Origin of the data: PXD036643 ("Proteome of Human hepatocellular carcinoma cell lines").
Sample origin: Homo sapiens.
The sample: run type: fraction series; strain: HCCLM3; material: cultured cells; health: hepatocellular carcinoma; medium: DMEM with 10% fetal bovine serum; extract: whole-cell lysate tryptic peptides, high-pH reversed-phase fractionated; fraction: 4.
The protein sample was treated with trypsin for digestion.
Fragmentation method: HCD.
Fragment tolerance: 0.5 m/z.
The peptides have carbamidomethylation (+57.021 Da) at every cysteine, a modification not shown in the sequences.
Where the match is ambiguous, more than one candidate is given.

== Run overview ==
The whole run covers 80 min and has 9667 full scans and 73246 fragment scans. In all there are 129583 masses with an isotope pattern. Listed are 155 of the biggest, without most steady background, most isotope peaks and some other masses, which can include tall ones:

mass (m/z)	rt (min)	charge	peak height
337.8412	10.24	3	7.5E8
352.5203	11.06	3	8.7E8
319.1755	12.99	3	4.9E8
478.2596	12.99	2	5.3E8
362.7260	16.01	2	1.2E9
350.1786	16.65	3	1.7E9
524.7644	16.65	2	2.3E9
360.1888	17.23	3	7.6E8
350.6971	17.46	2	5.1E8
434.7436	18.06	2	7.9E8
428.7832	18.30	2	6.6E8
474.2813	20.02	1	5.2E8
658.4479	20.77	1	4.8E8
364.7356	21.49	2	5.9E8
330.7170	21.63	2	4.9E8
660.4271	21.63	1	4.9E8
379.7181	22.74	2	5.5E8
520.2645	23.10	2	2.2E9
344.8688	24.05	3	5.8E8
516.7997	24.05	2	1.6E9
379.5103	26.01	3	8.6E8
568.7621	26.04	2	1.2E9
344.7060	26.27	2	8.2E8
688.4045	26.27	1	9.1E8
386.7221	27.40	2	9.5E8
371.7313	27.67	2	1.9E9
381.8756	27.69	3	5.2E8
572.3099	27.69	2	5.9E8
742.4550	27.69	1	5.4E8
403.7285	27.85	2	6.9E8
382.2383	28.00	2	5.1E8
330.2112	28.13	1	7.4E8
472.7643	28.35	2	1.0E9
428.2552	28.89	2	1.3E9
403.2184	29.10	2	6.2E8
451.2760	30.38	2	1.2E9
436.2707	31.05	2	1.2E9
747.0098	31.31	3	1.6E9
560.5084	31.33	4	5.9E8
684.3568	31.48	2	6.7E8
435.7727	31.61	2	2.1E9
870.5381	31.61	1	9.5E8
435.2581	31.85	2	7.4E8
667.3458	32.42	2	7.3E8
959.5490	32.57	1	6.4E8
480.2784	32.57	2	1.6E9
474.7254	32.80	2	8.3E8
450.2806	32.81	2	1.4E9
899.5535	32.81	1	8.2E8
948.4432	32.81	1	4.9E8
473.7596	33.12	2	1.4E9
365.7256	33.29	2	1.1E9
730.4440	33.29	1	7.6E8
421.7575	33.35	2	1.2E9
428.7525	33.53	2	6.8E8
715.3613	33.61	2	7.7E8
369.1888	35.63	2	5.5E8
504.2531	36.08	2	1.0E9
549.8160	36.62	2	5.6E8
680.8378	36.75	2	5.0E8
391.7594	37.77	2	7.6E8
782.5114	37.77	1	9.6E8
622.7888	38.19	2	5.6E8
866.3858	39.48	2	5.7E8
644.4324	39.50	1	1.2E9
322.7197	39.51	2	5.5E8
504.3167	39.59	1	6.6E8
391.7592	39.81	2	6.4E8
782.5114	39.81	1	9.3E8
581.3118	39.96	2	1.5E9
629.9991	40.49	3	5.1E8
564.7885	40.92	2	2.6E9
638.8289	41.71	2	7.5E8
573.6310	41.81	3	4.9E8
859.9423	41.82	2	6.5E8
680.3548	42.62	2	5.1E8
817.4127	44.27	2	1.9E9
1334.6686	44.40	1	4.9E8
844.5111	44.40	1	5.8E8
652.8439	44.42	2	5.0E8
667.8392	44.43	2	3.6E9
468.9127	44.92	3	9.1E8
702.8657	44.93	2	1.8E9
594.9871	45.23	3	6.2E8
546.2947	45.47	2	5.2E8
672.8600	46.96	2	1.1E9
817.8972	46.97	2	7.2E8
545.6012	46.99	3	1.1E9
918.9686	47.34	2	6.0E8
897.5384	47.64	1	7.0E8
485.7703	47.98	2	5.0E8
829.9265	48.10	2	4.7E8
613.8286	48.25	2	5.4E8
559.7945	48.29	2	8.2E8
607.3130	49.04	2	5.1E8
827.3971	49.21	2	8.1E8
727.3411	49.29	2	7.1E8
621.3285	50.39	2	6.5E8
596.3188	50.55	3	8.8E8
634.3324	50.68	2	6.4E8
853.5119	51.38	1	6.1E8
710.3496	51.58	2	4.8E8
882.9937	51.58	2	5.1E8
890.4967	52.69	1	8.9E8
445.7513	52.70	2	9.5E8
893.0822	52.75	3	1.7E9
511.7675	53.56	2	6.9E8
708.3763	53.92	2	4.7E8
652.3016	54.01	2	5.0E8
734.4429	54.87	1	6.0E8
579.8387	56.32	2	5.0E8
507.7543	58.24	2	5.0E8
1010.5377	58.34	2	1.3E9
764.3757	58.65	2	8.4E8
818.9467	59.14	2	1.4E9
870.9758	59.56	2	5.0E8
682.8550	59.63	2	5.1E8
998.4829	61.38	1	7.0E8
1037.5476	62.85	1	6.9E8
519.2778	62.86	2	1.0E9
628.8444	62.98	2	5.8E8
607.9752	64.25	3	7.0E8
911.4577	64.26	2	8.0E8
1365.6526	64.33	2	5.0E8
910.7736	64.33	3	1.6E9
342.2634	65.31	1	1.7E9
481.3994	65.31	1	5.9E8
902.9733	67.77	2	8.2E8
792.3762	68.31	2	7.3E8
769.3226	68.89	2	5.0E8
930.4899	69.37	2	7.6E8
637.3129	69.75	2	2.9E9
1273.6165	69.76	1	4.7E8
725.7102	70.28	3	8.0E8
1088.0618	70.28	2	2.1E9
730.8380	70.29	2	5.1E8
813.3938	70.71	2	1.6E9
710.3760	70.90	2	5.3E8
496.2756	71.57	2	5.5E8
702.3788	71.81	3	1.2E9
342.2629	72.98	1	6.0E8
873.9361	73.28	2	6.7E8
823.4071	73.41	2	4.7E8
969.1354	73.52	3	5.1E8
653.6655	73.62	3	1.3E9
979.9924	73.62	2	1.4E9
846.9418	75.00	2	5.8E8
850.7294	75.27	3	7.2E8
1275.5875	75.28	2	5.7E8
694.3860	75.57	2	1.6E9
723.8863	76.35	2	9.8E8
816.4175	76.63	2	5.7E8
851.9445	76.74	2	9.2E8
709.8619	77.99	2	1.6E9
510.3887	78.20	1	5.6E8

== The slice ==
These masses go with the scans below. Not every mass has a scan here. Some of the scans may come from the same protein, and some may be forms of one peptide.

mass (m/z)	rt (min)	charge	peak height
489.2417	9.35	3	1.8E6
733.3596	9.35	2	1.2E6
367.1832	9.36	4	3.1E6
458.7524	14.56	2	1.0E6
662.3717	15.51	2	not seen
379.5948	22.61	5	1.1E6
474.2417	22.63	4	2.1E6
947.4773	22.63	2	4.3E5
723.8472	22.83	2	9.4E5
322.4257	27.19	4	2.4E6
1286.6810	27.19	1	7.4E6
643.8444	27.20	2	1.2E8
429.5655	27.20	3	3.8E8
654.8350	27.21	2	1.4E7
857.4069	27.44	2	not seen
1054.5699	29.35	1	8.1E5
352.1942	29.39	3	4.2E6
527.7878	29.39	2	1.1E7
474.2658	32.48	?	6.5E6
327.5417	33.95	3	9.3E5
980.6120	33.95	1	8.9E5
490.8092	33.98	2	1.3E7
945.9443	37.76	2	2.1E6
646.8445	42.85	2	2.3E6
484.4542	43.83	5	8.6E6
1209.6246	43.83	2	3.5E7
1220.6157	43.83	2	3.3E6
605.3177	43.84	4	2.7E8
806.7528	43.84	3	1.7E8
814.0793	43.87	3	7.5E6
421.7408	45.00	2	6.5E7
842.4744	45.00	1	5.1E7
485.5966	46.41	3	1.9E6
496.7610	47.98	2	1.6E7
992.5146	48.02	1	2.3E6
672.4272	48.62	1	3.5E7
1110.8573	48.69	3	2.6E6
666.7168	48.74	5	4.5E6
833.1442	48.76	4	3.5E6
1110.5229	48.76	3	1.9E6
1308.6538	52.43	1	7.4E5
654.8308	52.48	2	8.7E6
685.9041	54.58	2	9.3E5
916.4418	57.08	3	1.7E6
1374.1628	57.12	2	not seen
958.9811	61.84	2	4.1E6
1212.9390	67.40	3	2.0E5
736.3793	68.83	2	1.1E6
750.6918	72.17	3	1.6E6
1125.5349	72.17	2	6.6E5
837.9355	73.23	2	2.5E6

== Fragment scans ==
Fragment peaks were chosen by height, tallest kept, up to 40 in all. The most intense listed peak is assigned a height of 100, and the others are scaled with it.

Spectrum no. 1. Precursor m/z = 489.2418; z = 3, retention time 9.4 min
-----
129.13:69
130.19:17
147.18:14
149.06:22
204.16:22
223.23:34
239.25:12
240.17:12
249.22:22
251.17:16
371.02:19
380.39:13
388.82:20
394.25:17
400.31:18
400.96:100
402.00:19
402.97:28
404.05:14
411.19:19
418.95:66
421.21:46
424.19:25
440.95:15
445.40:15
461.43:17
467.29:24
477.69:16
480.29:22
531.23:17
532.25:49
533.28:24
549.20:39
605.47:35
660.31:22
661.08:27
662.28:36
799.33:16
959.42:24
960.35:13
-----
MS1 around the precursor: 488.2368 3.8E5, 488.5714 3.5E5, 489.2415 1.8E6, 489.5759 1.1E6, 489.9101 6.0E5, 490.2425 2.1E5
Proposed peptides:
  KQHICHIQGCGK (confident, 99%)
From: Transcription factor Sp1 (SP1, P08047)
Fragment matches:
mz,ion
129.13,y1-H2O+ or b2++
147.18,y1+
204.16,y2+
239.25,b2-H2O+
240.17,b2-NH3+
394.25,b3+
400.31,y7++
402.97,b6++
421.21,y4+
480.29,y8++
531.23,y5-H2O+
532.25,y5-NH3+
549.20,y5+
605.47,y10++
660.31,b11++
662.28,y6+
799.33,y7+
959.42,y8+
960.35,y8+ 13C

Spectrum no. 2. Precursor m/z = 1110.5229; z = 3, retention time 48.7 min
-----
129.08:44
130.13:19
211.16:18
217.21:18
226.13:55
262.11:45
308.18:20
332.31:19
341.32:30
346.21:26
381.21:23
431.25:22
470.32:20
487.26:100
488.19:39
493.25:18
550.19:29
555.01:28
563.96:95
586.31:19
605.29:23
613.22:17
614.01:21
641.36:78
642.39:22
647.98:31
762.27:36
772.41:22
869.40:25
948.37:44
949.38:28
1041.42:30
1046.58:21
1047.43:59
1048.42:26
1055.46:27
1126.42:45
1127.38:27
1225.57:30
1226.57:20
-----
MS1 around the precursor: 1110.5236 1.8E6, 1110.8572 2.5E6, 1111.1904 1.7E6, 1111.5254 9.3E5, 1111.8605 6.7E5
Proposed peptides:
  LGHCHTYWAVSEELLPNSGHGPDGEVPKDK (fairly confident, 90%)
From: Interferon regulatory factor 3 (IRF3, Q14653)
Fragment matches:
mz,ion
129.08,y1-H2O+
262.11,y2+
308.18,b3+
470.32,y4-NH3+
487.26,y4+
488.19,y4+ 13C
563.96,b9++
586.31,y5+
605.29,b5+
613.22,b10++
772.41,y7+
869.40,b7+
1041.42,y10+
1055.46,b8+
1126.42,b9+
1127.38,b9+ 13C
1225.57,b10+
1226.57,b10+ 13C

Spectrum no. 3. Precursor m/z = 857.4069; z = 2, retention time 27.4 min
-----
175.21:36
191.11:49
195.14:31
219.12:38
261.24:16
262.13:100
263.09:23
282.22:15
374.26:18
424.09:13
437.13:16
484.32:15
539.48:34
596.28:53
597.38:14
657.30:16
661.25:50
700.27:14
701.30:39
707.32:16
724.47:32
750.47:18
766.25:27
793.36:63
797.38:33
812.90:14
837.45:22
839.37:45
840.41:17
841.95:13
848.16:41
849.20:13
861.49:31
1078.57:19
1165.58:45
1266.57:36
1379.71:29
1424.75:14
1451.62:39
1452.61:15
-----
Proposed peptides:
  AFAGTTSGCHQGPGPLR (confident, 99%)
From: Inactive tyrosine-protein kinase PRAG1 (PRAG1, Q86YV5)
Fragment matches:
mz,ion
175.21,y1+
191.11,a2+
219.12,b2+
262.13,a3+
539.48,y5+
596.28,y6+
597.38,y6+ 13C
707.32,y7-NH3+
724.47,y7+
812.90,y16-H2O++
848.16,p-H2O++
861.49,y8+
1078.57,y10+
1165.58,y11+
1266.57,y12+
1424.75,y14+

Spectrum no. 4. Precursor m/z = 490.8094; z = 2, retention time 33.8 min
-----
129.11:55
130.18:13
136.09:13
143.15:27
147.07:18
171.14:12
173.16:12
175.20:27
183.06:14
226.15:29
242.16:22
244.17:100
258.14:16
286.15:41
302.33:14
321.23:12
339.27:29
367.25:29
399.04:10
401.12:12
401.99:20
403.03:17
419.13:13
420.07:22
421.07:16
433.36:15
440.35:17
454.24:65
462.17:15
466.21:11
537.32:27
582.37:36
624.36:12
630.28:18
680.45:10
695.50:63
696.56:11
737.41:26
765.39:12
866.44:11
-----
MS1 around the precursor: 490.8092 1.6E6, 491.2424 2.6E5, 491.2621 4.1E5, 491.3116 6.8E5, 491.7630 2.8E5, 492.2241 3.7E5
Proposed peptides:
  DGILKPLPK (confident, 99%)
From: Alanine--tRNA ligase, cytoplasmic (AARS1, P49588)
Fragment matches:
mz,ion
129.11,y1-H2O+
147.07,y1+
173.16,b2+
226.15,y2-H2O+
244.17,y2+
258.14,a3+
286.15,b3+
433.36,y8++
454.24,y4+
582.37,y5+
624.36,b6+
695.50,y6+
696.56,y6+ 13C
737.41,b7+

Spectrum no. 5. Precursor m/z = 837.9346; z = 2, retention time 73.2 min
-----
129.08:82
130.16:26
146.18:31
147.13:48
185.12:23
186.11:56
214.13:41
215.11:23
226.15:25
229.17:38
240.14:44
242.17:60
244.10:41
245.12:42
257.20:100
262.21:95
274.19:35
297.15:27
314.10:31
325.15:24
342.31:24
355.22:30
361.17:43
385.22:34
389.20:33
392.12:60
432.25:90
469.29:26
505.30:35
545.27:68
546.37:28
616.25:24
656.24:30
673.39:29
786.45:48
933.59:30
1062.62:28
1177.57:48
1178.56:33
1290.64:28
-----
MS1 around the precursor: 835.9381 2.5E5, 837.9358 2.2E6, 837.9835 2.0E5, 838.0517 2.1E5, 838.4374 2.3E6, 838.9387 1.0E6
Proposed peptides:
  AGQQLDEFLQLAVDK (confident, 99%)
From: MMS19 nucleotide excision repair protein homolog (MMS19, Q96T76)
Fragment matches:
mz,ion
129.08,b2+
147.13,y1+
229.17,a3+
240.14,b3-NH3+
257.20,b3+
262.21,y2+
361.17,y3+
385.22,b4+
432.25,y4+
545.27,y5+
546.37,y5+ 13C
673.39,y6+
786.45,y7+
933.59,y8+
1062.62,y9+
1177.57,y10+
1178.56,y10+ 13C
1290.64,y11+

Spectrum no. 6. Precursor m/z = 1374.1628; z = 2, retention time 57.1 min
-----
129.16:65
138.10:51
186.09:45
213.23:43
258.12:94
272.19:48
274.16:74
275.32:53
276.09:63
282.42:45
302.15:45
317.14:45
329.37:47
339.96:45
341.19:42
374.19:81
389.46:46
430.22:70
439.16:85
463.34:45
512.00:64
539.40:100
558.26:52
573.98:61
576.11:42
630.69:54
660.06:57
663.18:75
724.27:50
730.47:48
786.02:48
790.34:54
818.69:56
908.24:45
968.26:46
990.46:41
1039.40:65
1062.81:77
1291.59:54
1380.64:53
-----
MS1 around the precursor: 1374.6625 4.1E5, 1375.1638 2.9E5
Proposed peptides:
  KFTSQLLDQGTSQCYDVLSSDVQK (fairly confident, 90%)
From: Dihydroxyacetone phosphate acyltransferase (GNPAT, O15228)
Fragment matches:
mz,ion
129.16,y1-H2O+
276.09,b2+
374.19,y3+
576.11,y5+
663.18,y6+
908.24,y16++
990.46,y9+

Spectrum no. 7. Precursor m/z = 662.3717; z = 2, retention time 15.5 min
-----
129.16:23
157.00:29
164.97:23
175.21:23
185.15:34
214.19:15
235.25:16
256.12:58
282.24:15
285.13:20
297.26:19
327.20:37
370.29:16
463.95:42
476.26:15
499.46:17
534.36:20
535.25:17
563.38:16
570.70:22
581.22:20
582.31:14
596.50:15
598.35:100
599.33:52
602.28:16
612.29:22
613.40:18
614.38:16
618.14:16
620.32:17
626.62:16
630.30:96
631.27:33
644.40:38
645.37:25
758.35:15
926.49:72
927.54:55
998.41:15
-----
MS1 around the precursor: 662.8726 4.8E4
Proposed peptides:
  ALAAAPAKPGGAGGSK (confident, 99%)
From: Cullin-4A (CUL4A, Q13619)
Fragment matches:
mz,ion
129.16,y1-H2O+
157.00,a2+
185.15,b2+
256.12,b3+
327.20,b4+
370.29,a5+
463.95,y11++
476.26,y6+
499.46,y12++
612.29,y8-H2O+
630.30,y8+
631.27,y8+ 13C
758.35,y9+
926.49,y11+

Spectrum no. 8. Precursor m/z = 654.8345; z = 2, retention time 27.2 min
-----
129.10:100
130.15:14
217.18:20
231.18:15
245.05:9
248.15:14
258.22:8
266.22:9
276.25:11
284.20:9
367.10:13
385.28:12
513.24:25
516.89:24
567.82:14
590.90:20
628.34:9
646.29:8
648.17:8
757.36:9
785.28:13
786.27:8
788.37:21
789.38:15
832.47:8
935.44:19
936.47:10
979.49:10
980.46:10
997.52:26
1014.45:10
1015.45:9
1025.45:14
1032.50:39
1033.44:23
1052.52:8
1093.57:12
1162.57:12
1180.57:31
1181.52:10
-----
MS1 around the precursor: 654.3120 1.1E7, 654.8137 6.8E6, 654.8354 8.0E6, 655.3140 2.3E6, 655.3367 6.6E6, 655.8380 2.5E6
Proposed peptides:
  KSNFAEALAAHK with a sodium ion in place of a proton (+21.982 Da) (unlocalised) (fairly confident, 90%)
From: Protein disulfide-isomerase (P4HB, P07237)
Fragment matches:
mz,ion
129.10,y1-H2O+
266.22,y2-H2O+
284.20,y2+
513.24,b10++
590.90,y11++
832.47,y8+
979.49,y9+
997.52,a10+
1025.45,b10+
1093.57,y10+
1162.57,b11+
1180.57,y11+
1181.52,y11+ 13C

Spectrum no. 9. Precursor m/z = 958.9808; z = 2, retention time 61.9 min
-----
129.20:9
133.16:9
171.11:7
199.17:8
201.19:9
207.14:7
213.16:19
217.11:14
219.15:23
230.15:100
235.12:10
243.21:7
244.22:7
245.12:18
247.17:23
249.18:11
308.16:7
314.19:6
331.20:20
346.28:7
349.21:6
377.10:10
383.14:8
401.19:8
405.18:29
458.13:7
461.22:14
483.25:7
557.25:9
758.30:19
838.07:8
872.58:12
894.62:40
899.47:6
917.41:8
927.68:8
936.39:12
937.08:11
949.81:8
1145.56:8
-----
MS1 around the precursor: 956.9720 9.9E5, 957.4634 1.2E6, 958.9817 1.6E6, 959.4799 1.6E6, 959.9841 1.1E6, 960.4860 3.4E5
Proposed peptides:
  FVVDVDKNIDINDVTPN (confident, 99%)
From: 26S proteasome regulatory subunit 8 (PSMC5, P62195)
Fragment matches:
mz,ion
133.16,y1+
213.16,y2-NH3+
219.15,a2+
230.15,y2+
247.17,b2+
314.19,y3-NH3+
331.20,y3+
346.28,b3+
461.22,b4+
899.47,b8-H2O+
917.41,b8+
949.81,p-H2O++
1145.56,b10+

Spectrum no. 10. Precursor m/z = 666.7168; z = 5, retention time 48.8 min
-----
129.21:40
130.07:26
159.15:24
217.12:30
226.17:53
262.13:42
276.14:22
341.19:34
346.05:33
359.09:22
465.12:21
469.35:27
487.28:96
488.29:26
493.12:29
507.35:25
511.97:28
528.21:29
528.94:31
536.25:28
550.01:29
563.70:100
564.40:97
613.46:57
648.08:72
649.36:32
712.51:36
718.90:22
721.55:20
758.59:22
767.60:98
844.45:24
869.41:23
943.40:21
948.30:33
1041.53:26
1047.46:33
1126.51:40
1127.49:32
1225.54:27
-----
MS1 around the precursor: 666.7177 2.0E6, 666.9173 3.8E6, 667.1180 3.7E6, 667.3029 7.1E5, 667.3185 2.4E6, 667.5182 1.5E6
The same neutral mass as scan 2, in a different charge state and at about the same time. Recurring here: scan 2's b7+, b9+, b9++, b10+, b10++, y2+, y4+ and y10+.
Proposed peptides:
  LGHCHTYWAVSEELLPNSGHGPDGEVPKDK (fairly confident, 90%)
From: Interferon regulatory factor 3 (IRF3, Q14653)
Fragment matches:
mz,ion
129.21,y1-H2O+
159.15,imm(W)
262.13,y2+
469.35,y4-H2O+
487.28,y4+
488.29,y4+ 13C
493.12,y9++
511.97,y15+++
528.21,b8++
550.01,y16+++
563.70,b9++
613.46,b10++
718.90,y14++
721.55,b12++
758.59,y15-H2O++
767.60,y15++
869.41,b7+
1041.53,y10+
1126.51,b9+
1127.49,b9+ 13C
1225.54,b10+

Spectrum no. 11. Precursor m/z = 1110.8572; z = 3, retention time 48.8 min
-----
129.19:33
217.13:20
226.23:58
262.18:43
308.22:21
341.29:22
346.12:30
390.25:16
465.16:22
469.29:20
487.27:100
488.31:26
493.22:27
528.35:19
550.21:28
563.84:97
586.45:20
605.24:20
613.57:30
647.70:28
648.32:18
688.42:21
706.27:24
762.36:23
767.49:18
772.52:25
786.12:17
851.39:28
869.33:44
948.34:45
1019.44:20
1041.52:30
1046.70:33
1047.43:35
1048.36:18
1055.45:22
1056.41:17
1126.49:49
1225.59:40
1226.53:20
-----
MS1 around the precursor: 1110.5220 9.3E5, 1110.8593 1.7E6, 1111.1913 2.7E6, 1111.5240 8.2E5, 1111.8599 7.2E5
Proposed peptides:
  LGHCHTYWAVSEELLPNSGHGPDGEVPKDK at M+1 (confident, 99%)
From: Interferon regulatory factor 3 (IRF3, Q14653)
Fragment matches:
mz,ion
129.19,y1-H2O+
262.18,y2+
308.22,b3+
390.25,y3+
469.29,y4-H2O+
487.27,y4+
488.31,y4+ 13C
493.22,y9++
528.35,b8++
563.84,b9++
586.45,y5+
605.24,b5+
613.57,b10++
706.27,b6+
767.49,y15++
772.52,y7+
786.12,b13++
851.39,b7-H2O+
869.33,b7+
948.34,b26+++
1041.52,y10+
1055.45,b8+
1056.41,b8+ 13C
1126.49,b9+
1225.59,b10+
1226.53,b10+ 13C

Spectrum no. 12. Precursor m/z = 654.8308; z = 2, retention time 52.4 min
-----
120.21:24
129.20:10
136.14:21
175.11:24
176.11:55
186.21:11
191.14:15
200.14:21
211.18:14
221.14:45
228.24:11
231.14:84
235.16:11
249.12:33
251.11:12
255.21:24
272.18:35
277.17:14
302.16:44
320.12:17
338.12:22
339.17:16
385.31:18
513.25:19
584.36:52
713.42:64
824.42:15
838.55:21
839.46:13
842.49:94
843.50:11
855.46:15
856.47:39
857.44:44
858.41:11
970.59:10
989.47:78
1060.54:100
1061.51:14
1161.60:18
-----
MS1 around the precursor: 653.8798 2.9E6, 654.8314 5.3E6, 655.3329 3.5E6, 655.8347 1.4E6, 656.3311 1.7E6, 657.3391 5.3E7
Proposed peptides:
  FTAFEEAQLPR (confident, 99%)
From: Coiled-coil domain-containing protein 124 (CCDC124, Q96CT7)
Fragment matches:
mz,ion
175.11,y1+
221.14,a2+
231.14,b2-H2O+
249.12,b2+
255.21,y2-NH3+
272.18,y2+
302.16,b3-H2O+
320.12,b3+
385.31,y3+
513.25,y4+
584.36,y5+
713.42,y6+
824.42,y7-H2O+
842.49,y7+
843.50,y7+ 13C
989.47,y8+
1060.54,y9+
1061.51,y9+ 13C
1161.60,y10+

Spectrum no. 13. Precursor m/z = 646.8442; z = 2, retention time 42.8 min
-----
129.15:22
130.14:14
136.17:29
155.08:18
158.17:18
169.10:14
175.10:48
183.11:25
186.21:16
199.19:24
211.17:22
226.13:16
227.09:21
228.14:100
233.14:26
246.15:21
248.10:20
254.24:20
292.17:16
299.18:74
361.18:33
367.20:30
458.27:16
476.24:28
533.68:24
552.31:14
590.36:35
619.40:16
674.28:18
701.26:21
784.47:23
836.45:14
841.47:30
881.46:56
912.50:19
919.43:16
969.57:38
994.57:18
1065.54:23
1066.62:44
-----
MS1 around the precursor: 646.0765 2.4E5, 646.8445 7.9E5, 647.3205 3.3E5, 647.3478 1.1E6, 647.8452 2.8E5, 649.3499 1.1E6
Proposed peptides:
  LNAIYQNN[+0.9840]LTK (fairly confident, 85%)
  LNAIYQN[+0.9840]NLTK (doubtful, 10%)
From: Glutathione reductase, mitochondrial (GSR, P00390)
Fragment matches (first sequence):
mz,ion
129.15,y1-H2O+
136.17,imm(Y)
211.17,b2-NH3+
228.14,b2+
248.10,y2+
299.18,b3+
361.18,y3+
458.27,y4-H2O+
476.24,y4+
590.36,y5+
881.46,y7+
994.57,y8+
1065.54,y9+

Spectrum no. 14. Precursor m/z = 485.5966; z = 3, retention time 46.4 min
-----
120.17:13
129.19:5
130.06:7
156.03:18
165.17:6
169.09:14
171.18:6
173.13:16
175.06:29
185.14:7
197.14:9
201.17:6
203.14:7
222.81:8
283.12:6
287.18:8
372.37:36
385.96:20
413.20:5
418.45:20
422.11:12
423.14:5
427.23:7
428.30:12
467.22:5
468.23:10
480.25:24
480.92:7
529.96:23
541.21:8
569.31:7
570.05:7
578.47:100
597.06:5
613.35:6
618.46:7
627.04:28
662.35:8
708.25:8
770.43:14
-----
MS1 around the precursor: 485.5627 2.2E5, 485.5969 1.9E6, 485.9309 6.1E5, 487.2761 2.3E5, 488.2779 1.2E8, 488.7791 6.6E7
Proposed peptides:
  MAPPVTDLGELRR (confident, 99%)
From: Oxygen-dependent coproporphyrinogen-III oxidase, mitochondrial (CPOX, P36551)
Fragment matches:
mz,ion
175.06,y1+ or a2+
185.14,b2-H2O+
203.14,b2+
222.81,y3++
372.37,y6++
385.96,y10+++
413.20,b8++
418.45,y11+++
427.23,y3-NH3+
468.23,a5+
480.25,y8++
529.96,y9++
578.47,y10++
613.35,y5-NH3+
627.04,y11++
662.35,y12++

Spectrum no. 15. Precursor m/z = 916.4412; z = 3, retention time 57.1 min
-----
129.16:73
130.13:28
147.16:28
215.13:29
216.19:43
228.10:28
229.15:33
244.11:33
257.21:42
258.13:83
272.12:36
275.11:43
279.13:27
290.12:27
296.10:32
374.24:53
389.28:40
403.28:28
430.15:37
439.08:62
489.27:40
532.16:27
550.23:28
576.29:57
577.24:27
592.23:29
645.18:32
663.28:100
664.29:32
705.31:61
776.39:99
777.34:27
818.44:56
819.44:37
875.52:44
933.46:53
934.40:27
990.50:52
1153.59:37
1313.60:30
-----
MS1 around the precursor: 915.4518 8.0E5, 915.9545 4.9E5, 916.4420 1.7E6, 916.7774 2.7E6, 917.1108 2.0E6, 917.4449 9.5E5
The same neutral mass as scan 6, at another charge and at about the same time. Recurring here: that scan's y3+, y5+, y6+ and y9+.
Proposed peptides:
  KFTSQLLDQGTSQCYDVLSSDVQK (confident, 99%)
From: Dihydroxyacetone phosphate acyltransferase (GNPAT, O15228)
Fragment matches:
mz,ion
129.16,y1-H2O+
147.16,y1+
257.21,y2-H2O+
258.13,b2-H2O+ or y2-NH3+
275.11,y2+
374.24,y3+
489.27,y4+
576.29,y5+
577.24,y5+ 13C
592.23,b5+
663.28,y6+
664.29,y6+ 13C
705.31,b6+
776.39,y7+
777.34,y7+ 13C
818.44,b7+
819.44,b7+ 13C
875.52,y8+
933.46,b8+
934.40,b8+ 13C
990.50,y9+
1153.59,y10+
1313.60,y11+

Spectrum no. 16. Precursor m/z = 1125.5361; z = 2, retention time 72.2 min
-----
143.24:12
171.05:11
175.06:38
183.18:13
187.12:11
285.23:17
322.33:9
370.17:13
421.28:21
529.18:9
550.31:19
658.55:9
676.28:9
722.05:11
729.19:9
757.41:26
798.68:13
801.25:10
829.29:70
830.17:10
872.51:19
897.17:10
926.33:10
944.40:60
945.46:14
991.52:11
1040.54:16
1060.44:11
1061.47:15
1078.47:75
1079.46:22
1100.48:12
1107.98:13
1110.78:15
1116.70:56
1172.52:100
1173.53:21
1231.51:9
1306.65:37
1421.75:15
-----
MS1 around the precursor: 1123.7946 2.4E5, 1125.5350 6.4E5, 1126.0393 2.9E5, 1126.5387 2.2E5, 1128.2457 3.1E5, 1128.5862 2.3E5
Proposed peptides:
  GIGGIFFDDLDSPSKEEVFR plus a sodium ion in place of a proton (+21.982 Da), site not determined (fairly confident, 90%)
From: Oxygen-dependent coproporphyrinogen-III oxidase, mitochondrial (CPOX, P36551)
Fragment matches:
mz,ion
143.24,a2+
171.05,b2+
175.06,y1+
285.23,b4+
322.33,y2+
370.17,a5+
421.28,y3+
550.31,y4+
829.29,b8+
830.17,b8+ 13C
926.33,b9-H2O+
944.40,b9+
945.46,b9+ 13C
991.52,y8+
1040.54,y18++
1060.44,y9-H2O+
1061.47,y9-NH3+
1078.47,y9+
1079.46,y9+ 13C
1116.70,p-H2O++
1172.52,b11+
1173.53,b11+ 13C
1231.51,a12+
1306.65,y11+
1421.75,y12+

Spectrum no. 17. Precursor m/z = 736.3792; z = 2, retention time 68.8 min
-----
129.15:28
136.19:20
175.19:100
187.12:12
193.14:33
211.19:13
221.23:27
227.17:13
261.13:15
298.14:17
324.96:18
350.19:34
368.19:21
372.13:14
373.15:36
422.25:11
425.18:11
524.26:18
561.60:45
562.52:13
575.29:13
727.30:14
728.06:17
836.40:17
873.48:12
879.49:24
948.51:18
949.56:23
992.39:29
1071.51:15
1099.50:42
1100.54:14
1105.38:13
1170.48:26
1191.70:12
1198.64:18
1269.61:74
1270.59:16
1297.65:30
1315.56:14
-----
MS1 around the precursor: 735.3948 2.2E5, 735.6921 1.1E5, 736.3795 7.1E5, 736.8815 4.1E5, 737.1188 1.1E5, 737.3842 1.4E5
Proposed peptides:
  GYELLFQPEVVR and a sodium ion in place of a proton (+21.982 Da), position not fixed by the fragments (fairly confident, 90%)
From: Catenin delta-1 (CTNND1, O60716)
Fragment matches:
mz,ion
136.19,imm(Y)
175.19,y1+
193.14,a2+
221.23,b2+
350.19,b3+
373.15,y3+
524.26,y4+
561.60,y9++
727.30,p-H2O++
879.49,y7-NH3+
948.51,b8+
1071.51,a9+
1099.50,b9+
1100.54,b9+ 13C
1198.64,b10+
1297.65,b11+

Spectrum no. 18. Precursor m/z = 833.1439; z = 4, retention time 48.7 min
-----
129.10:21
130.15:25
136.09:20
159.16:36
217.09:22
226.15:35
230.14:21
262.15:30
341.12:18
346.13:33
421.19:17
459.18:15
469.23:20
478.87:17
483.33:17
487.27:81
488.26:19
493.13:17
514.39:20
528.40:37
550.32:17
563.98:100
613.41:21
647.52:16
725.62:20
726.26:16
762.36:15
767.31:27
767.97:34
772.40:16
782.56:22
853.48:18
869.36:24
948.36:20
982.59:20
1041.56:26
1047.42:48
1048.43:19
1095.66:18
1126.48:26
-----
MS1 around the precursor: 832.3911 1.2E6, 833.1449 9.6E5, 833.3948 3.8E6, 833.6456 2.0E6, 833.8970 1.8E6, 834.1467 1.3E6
Same neutral mass as scan 2, at another charge and at about the same time. The peaks in common include scan 2's b7+, b9+, b9++, b10++, y2+, y4+, y7+ and y10+.
Proposed peptides:
  LGHCHTYWAVSEELLPNSGHGPDGEVPKDK (fairly confident, 90%)
From: Interferon regulatory factor 3 (IRF3, Q14653)
Fragment matches:
mz,ion
129.10,y1-H2O+
130.15,y1-NH3+
136.09,imm(Y)
159.16,imm(W)
262.15,y2+
469.23,y4-H2O+
487.27,y4+
488.26,y4+ 13C
528.40,b8++
563.98,b9++
613.41,b10++
767.31,y15++
772.40,y7+
853.48,b23+++
869.36,b7+
1041.56,y10+
1126.48,b9+

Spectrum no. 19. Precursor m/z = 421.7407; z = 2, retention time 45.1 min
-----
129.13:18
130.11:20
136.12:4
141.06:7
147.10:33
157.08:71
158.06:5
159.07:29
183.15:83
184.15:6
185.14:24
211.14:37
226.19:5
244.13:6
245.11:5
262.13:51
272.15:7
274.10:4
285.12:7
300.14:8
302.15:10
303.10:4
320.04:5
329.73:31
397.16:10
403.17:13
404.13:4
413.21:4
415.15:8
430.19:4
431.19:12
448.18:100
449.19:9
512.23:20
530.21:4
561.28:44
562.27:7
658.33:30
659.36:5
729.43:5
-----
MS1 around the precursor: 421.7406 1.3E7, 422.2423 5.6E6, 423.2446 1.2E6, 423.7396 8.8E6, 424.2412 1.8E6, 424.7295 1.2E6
Proposed peptides:
  LAPIWDK (confident, 99%)
From: Protein disulfide-isomerase (P4HB, P07237)
Fragment matches:
mz,ion
129.13,y1-H2O+
130.11,y1-NH3+
147.10,y1+
157.08,a2+
159.07,imm(W)
185.14,b2+
244.13,y2-H2O+
262.13,y2+
329.73,y5++
430.19,y3-H2O+
431.19,y3-NH3+
448.18,y3+
449.19,y3+ 13C
561.28,y4+
562.27,y4+ 13C
658.33,y5+
659.36,y5+ 13C
729.43,y6+

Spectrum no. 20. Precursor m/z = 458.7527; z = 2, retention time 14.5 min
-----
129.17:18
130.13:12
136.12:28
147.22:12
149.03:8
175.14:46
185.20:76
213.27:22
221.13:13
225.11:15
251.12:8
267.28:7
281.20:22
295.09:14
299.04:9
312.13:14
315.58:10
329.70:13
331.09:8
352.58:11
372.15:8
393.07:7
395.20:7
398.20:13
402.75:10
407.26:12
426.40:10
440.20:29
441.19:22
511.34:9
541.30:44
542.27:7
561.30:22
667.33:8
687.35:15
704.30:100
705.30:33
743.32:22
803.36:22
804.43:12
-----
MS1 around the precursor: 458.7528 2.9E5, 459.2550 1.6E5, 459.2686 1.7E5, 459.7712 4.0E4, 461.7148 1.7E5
Proposed peptides:
  LVYTQHR (confident, 99%)
From: WD repeat-containing protein 81 (WDR81, Q562E7)
Fragment matches:
mz,ion
136.12,imm(Y)
175.14,y1+
185.20,a2+
213.27,b2+
295.09,y2-NH3+
312.13,y2+
352.58,y5++
393.07,y6-H2O++
440.20,y3+
541.30,y4+
542.27,y4+ 13C
704.30,y5+
705.30,y5+ 13C
803.36,y6+
804.43,y6+ 13C

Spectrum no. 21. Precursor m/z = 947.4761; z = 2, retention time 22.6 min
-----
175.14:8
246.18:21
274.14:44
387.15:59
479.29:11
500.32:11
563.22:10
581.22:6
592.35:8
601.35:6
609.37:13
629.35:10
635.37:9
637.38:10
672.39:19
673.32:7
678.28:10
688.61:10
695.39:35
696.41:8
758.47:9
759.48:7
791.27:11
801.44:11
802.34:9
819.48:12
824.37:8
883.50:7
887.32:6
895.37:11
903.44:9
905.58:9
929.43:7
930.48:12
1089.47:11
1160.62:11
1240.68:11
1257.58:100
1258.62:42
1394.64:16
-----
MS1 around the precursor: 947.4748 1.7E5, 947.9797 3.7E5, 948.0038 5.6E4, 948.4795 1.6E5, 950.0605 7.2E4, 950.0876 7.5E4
Proposed peptides:
  CLLLHPAGHAEPAAGSHR (confident, 99%)
From: ATPase WRNIP1 (WRNIP1, Q96S55)
Fragment matches:
mz,ion
175.14,y1+
246.18,a2+
274.14,b2+
387.15,b3+
500.32,b4+
581.22,y6-NH3+
609.37,a5+
629.35,y13++
637.38,b5+
678.28,y7-NH3+
695.39,y7+
696.41,y7+ 13C
824.37,y8+
895.37,y9+
1089.47,y11+
1160.62,y12+
1257.58,y13+
1258.62,y13+ 13C
1394.64,y14+

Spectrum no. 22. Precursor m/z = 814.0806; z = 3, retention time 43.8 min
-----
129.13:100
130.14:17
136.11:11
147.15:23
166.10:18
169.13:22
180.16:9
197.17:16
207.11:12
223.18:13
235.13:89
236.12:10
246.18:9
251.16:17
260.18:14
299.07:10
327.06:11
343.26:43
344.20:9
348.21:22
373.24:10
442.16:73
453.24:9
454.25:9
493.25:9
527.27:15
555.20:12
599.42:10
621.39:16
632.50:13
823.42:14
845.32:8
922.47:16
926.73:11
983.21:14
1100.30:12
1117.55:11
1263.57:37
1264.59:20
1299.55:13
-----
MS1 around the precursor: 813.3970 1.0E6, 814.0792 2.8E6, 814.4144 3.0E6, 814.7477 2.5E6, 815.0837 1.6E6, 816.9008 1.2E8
Proposed peptides:
  IKPHLMSQELPEDWDKQPVK and a sodium ion in place of a proton (+21.982 Da), position not fixed by the fragments (fairly confident, 90%)
From: Protein disulfide-isomerase (P4HB, P07237)
Fragment matches:
mz,ion
129.13,y1-H2O+
147.15,y1+
246.18,y2+
343.26,y3+
453.24,y4-H2O+
454.25,y4-NH3+
599.42,y5+
632.50,y10++
922.47,y7+
926.73,y15++
983.21,y16++
1100.30,y18++
1263.57,y10+
1264.59,y10+ 13C

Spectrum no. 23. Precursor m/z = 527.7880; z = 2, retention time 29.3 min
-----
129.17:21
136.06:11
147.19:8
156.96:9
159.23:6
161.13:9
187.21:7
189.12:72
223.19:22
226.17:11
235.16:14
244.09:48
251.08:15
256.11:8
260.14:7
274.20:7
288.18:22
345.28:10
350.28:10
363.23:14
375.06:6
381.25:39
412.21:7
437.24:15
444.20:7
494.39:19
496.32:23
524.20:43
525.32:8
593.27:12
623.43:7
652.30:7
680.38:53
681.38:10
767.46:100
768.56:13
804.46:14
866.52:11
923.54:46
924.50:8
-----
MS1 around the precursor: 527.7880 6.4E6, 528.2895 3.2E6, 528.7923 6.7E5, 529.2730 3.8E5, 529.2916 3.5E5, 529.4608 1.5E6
Proposed peptides:
  MGVSSVIHPK (confident, 99%)
From: Oxygen-dependent coproporphyrinogen-III oxidase, mitochondrial (CPOX, P36551)
Fragment matches:
mz,ion
129.17,y1-H2O+
147.19,y1+
161.13,a2+
189.12,b2+
226.17,y2-H2O+
244.09,y2+
260.14,a3+
288.18,b3+
363.23,y3-H2O+
375.06,b4+
381.25,y3+
444.20,b5-H2O+
494.39,y4+
593.27,y5+
680.38,y6+
681.38,y6+ 13C
767.46,y7+
768.56,y7+ 13C
866.52,y8+
923.54,y9+
924.50,y9+ 13C

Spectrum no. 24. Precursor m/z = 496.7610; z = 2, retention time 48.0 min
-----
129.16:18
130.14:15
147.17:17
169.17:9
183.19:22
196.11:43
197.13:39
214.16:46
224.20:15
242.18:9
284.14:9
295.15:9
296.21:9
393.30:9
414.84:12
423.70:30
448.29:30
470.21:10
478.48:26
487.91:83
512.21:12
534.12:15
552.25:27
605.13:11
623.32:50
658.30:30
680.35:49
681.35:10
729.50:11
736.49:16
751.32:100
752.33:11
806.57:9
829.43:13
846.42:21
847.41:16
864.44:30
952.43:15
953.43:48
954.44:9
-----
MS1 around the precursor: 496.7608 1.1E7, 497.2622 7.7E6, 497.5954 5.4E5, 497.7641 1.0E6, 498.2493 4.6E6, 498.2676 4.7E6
Proposed peptides:
  QLAPIWDK plus a sodium ion in place of a proton (+21.982 Da), site not determined (fairly confident, 90%)
From: Protein disulfide-isomerase (P4HB, P07237)
Fragment matches:
mz,ion
129.16,y1-H2O+
147.17,y1+
214.16,a2+
224.20,b2-H2O+
242.18,b2+
284.14,y2+
295.15,b3-H2O+
296.21,b3-NH3+
393.30,b4-NH3+
470.21,y3+
487.91,p-H2O++
680.35,y5+
681.35,y5+ 13C
751.32,y6+
752.33,y6+ 13C
829.43,b7-NH3+
846.42,b7+
864.44,y7+

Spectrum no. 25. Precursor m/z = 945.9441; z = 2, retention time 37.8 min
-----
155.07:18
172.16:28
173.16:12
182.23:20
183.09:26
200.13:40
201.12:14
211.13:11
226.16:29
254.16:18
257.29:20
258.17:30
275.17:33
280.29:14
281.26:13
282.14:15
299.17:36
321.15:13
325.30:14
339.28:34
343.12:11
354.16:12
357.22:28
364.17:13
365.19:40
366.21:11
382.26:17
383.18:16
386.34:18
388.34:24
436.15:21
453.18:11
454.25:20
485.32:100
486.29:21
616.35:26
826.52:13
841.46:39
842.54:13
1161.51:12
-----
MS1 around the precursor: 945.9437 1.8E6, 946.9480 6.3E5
Proposed peptides:
  QAVTAASTCCPQMPLQK (confident, 99%)
From: ATP-dependent RNA helicase DDX51 (DDX51, Q8N8A6)
Fragment matches:
mz,ion
172.16,a2+
182.23,b2-H2O+
183.09,b2-NH3+
200.13,b2+
258.17,y2-NH3+
275.17,y2+
282.14,b3-NH3+
299.17,b3+
382.26,b4-H2O+
388.34,y3+
453.18,b5-H2O+
454.25,b5-NH3+
485.32,y4+
486.29,y4+ 13C
616.35,y5+
841.46,y7+
842.54,y7+ 13C
1161.51,y9+

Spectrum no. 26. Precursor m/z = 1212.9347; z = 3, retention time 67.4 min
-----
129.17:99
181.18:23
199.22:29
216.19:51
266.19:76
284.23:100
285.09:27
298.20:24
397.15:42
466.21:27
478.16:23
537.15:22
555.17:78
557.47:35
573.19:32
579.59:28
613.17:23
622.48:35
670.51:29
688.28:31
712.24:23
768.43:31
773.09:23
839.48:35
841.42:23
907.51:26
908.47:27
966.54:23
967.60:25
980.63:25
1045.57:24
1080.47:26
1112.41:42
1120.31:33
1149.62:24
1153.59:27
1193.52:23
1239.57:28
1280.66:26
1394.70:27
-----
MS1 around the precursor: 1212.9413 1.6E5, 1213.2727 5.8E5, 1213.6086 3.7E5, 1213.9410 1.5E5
Proposed peptides:
  EDSKLDYN[+0.9840]NIPTVVFSHPPIGTVGLTEDEAIHK (leaning, 70%)
  EDSKLDYNN[+0.9840]IPTVVFSHPPIGTVGLTEDEAIHK (doubtful, 15%)
From: Glutathione reductase, mitochondrial (GSR, P00390)
Fragment matches (first sequence):
mz,ion
129.17,y1-H2O+
199.22,y3++
266.19,y2-H2O+
284.23,y2+
397.15,y3+
555.17,b5-H2O+
573.19,b5+
688.28,b6+
712.24,y6+
841.42,y7+
907.51,y17++
966.54,b8+
1080.47,b9+
1112.41,y10+
1193.52,b10+

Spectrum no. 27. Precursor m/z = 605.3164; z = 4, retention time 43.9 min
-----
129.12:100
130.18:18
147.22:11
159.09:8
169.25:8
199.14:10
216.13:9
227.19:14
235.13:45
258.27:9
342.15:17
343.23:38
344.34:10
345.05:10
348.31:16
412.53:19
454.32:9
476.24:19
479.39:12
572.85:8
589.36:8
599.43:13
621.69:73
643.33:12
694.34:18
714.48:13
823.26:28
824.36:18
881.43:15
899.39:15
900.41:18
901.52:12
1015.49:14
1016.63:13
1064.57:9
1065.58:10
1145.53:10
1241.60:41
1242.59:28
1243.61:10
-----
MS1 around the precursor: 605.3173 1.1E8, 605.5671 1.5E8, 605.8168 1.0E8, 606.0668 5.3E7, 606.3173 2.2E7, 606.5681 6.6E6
Compared with scan 22, the neutral mass is about 21.98 Da lighter. Recurring here: scan 22's y1+, y3+ and y5+. Shifted by that mass, divided by the ion's charge: that scan's y7+ to 900.41, y10+ to 1241.60, y10++ to 621.69.
Proposed peptides:
  IKPHLMSQELPEDWDKQPVK (confident, 99%)
From: Protein disulfide-isomerase (P4HB, P07237)
Fragment matches:
mz,ion
129.12,y1-H2O+
147.22,y1+
159.09,imm(W)
343.23,y3+
454.32,y4-NH3+
476.24,b4+
572.85,y9++
599.43,y5+
621.69,y10++
694.34,y17+++ or b12-NH3++
714.48,y6+
900.41,y7+
901.52,y7+ 13C
1015.49,y8+
1064.57,b9+
1241.60,y10+
1242.59,y10+ 13C

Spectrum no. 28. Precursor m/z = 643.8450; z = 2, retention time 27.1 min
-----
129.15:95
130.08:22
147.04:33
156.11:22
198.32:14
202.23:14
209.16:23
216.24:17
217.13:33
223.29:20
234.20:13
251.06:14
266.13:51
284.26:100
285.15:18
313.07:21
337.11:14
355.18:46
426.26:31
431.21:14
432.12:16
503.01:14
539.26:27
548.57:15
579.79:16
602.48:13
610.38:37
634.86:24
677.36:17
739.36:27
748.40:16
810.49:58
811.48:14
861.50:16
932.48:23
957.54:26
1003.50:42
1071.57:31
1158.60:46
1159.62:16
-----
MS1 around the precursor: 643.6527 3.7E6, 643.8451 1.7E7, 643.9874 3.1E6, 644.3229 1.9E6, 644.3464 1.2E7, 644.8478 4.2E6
Relative to scan 8, this peptide measures about 21.98 Da lighter. Shared peaks include scan 8's y2+. Shifted by that mass: that scan's b10+ to 1003.50, y8+ to 810.49, y9+ to 957.54, y10+ to 1071.57, y11+ to 1158.60.
Proposed peptides:
  KSNFAEALAAHK (confident, 99%)
From: Protein disulfide-isomerase (P4HB, P07237)
Fragment matches:
mz,ion
129.15,y1-H2O+
147.04,y1+
216.24,b2+
266.13,y2-H2O+
284.26,y2+
313.07,b3-NH3+
355.18,y3+
426.26,y4+
431.21,b8++
539.26,y5+
579.79,y11++
610.38,y6+
634.86,p-H2O++
677.36,b6+
739.36,y7+
748.40,b7+
810.49,y8+
811.48,y8+ 13C
861.50,b8+
932.48,b9+
957.54,y9+
1003.50,b10+
1071.57,y10+
1158.60,y11+
1159.62,y11+ 13C

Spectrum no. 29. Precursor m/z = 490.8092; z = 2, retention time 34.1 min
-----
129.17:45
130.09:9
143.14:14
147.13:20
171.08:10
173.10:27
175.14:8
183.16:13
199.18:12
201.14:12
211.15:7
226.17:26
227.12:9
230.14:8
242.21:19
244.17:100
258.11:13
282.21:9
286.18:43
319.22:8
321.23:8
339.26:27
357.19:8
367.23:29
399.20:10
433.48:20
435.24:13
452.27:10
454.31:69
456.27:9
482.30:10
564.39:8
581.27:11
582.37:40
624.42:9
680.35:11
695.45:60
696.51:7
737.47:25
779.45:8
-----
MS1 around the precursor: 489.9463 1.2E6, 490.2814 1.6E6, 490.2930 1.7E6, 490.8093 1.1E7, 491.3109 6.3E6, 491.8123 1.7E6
The same precursor as scan 4 and at about the same time. Shared peaks include scan 4's b6+, b7+, y1+, y2+, y4+, y5+, y6+ and y8++.
Proposed peptides:
  DGILKPLPK (confident, 99%)
From: Alanine--tRNA ligase, cytoplasmic (AARS1, P49588)
Fragment matches:
mz,ion
129.17,y1-H2O+
147.13,y1+
173.10,b2+
226.17,y2-H2O+
244.17,y2+
258.11,a3+
286.18,b3+
339.26,y3-H2O+
357.19,y3+
399.20,b4+
433.48,y8++
454.31,y4+
582.37,y5+
624.42,b6+
695.45,y6+
696.51,y6+ 13C
737.47,b7+

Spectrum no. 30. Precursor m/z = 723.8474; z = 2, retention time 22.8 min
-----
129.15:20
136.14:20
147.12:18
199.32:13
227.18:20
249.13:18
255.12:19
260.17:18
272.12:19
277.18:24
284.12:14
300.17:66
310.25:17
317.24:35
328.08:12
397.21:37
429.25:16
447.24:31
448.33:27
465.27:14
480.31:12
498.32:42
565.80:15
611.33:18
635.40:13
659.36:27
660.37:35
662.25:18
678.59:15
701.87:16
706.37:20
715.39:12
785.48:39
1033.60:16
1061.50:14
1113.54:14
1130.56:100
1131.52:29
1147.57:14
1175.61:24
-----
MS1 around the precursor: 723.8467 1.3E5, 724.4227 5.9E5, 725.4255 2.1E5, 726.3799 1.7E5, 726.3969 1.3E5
Proposed peptides:
  CRPTFPTSNNPR (fairly confident, 90%)
From: Roundabout homolog 1 (ROBO1, Q9Y6N7)
Fragment matches:
mz,ion
255.12,y2-NH3+
272.12,y2+
300.17,b2-NH3+
317.24,b2+
397.21,b3-NH3+
498.32,b4-NH3+
565.80,y10++
662.25,b5+
785.48,y7+
1033.60,y9+
1061.50,b9+
1113.54,y10-NH3+
1130.56,y10+
1131.52,y10+ 13C
1147.57,a10+
1175.61,b10+

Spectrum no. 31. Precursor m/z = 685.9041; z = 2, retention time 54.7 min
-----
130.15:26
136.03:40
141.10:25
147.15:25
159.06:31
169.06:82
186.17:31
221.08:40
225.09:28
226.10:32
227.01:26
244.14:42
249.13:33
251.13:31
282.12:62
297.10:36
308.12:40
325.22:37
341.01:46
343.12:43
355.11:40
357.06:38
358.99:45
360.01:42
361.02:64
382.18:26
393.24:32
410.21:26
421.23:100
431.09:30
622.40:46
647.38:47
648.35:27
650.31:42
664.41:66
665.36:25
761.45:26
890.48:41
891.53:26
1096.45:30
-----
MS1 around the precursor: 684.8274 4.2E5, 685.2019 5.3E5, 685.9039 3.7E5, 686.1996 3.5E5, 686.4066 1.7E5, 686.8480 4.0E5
Proposed peptides:
  GAPALAPEPPLIPK (confident, 99%)
From: WD repeat-containing protein 81 (WDR81, Q562E7)
Fragment matches:
mz,ion
130.15,y1-NH3+
147.15,y1+
226.10,b3+
244.14,y2+
297.10,b4+
382.18,a5+
410.21,b5+
664.41,y6+
665.36,y6+ 13C
890.48,y8+
891.53,y8+ 13C

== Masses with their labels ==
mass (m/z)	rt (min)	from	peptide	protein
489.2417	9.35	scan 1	KQHICHIQGCGK	SP1
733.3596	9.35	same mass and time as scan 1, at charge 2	KQHICHIQGCGK	SP1
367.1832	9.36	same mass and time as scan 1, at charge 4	KQHICHIQGCGK	SP1
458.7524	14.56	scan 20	LVYTQHR	WDR81
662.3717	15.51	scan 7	ALAAAPAKPGGAGGSK	CUL4A
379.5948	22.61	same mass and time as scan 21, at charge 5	CLLLHPAGHAEPAAGSHR	WRNIP1
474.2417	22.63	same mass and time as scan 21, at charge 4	CLLLHPAGHAEPAAGSHR	WRNIP1
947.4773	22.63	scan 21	CLLLHPAGHAEPAAGSHR	WRNIP1
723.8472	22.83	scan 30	CRPTFPTSNNPR	ROBO1
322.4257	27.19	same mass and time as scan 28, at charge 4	KSNFAEALAAHK	P4HB
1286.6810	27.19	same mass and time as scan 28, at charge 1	KSNFAEALAAHK	P4HB
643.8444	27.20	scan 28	KSNFAEALAAHK	P4HB
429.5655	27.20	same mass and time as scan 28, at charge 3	KSNFAEALAAHK	P4HB
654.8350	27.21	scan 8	KSNFAEALAAHK with a sodium ion in place of a proton (+21.982 Da) (unlocalised)	P4HB
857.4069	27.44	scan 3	AFAGTTSGCHQGPGPLR	PRAG1
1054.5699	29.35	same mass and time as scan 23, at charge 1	MGVSSVIHPK	CPOX
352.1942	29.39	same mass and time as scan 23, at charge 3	MGVSSVIHPK	CPOX
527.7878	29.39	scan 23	MGVSSVIHPK	CPOX
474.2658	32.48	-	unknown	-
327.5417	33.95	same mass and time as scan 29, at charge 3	DGILKPLPK	AARS1
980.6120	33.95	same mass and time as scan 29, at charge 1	DGILKPLPK	AARS1
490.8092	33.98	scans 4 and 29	DGILKPLPK	AARS1
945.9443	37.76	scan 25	QAVTAASTCCPQMPLQK	DDX51
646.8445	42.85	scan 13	LNAIYQNN[+0.9840]LTK (site uncertain)	GSR
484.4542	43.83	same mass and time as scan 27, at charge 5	IKPHLMSQELPEDWDKQPVK	P4HB
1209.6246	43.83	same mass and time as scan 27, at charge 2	IKPHLMSQELPEDWDKQPVK	P4HB
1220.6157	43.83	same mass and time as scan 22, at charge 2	IKPHLMSQELPEDWDKQPVK + a sodium ion in place of a proton (+21.982 Da) (site open)	P4HB
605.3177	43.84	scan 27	IKPHLMSQELPEDWDKQPVK	P4HB
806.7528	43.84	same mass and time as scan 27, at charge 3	IKPHLMSQELPEDWDKQPVK	P4HB
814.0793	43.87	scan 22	IKPHLMSQELPEDWDKQPVK, carrying a sodium ion in place of a proton (+21.982 Da) at an undetermined site	P4HB
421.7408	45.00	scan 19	LAPIWDK	P4HB
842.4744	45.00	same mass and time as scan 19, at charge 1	LAPIWDK	P4HB
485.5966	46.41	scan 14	MAPPVTDLGELRR	CPOX
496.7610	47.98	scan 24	QLAPIWDK + a sodium ion in place of a proton (+21.982 Da) (site open)	P4HB
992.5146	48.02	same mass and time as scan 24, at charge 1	QLAPIWDK with a sodium ion in place of a proton (+21.982 Da); the site is not settled	P4HB
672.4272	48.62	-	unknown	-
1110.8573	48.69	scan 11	LGHCHTYWAVSEELLPNSGHGPDGEVPKDK at M+1	IRF3
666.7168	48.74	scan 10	LGHCHTYWAVSEELLPNSGHGPDGEVPKDK	IRF3
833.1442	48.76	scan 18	LGHCHTYWAVSEELLPNSGHGPDGEVPKDK	IRF3
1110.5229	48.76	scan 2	LGHCHTYWAVSEELLPNSGHGPDGEVPKDK	IRF3
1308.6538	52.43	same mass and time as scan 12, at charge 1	FTAFEEAQLPR	CCDC124
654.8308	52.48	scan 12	FTAFEEAQLPR	CCDC124
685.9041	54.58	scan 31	GAPALAPEPPLIPK	WDR81
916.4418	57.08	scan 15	KFTSQLLDQGTSQCYDVLSSDVQK	GNPAT
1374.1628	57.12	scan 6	KFTSQLLDQGTSQCYDVLSSDVQK	GNPAT
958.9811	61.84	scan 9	FVVDVDKNIDINDVTPN	PSMC5
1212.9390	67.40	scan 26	EDSKLDYN[+0.9840]NIPTVVFSHPPIGTVGLTEDEAIHK (site uncertain)	GSR
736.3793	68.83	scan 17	GYELLFQPEVVR, carrying a sodium ion in place of a proton (+21.982 Da) at an undetermined site	CTNND1
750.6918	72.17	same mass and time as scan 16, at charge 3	GIGGIFFDDLDSPSKEEVFR and a sodium ion in place of a proton (+21.982 Da), position not fixed by the fragments	CPOX
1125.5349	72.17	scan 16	GIGGIFFDDLDSPSKEEVFR, carrying a sodium ion in place of a proton (+21.982 Da) at an undetermined site	CPOX
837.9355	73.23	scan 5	AGQQLDEFLQLAVDK	MMS19

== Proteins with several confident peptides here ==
- Scans 8, 19, 22, 24, 27 and 28: 4 peptides of Protein disulfide-isomerase (P4HB, P07237). These scans cover residues 31-42, 351-370 and 402-409 of its 508 residues.
- Scans 13 and 26: 2 peptides of Glutathione reductase, mitochondrial (GSR, P00390). These scans cover residues 154-164 and 402-434 of its 522 residues.
- Scans 14, 16 and 23: 3 peptides of Oxygen-dependent coproporphyrinogen-III oxidase, mitochondrial (CPOX, P36551). These scans cover residues 131-143, 241-250 and 333-352 of its 454 residues.
- Scans 20 and 31: 2 peptides of WD repeat-containing protein 81 (WDR81, Q562E7). These scans cover residues 594-607 and 1691-1697 of its 1941 residues.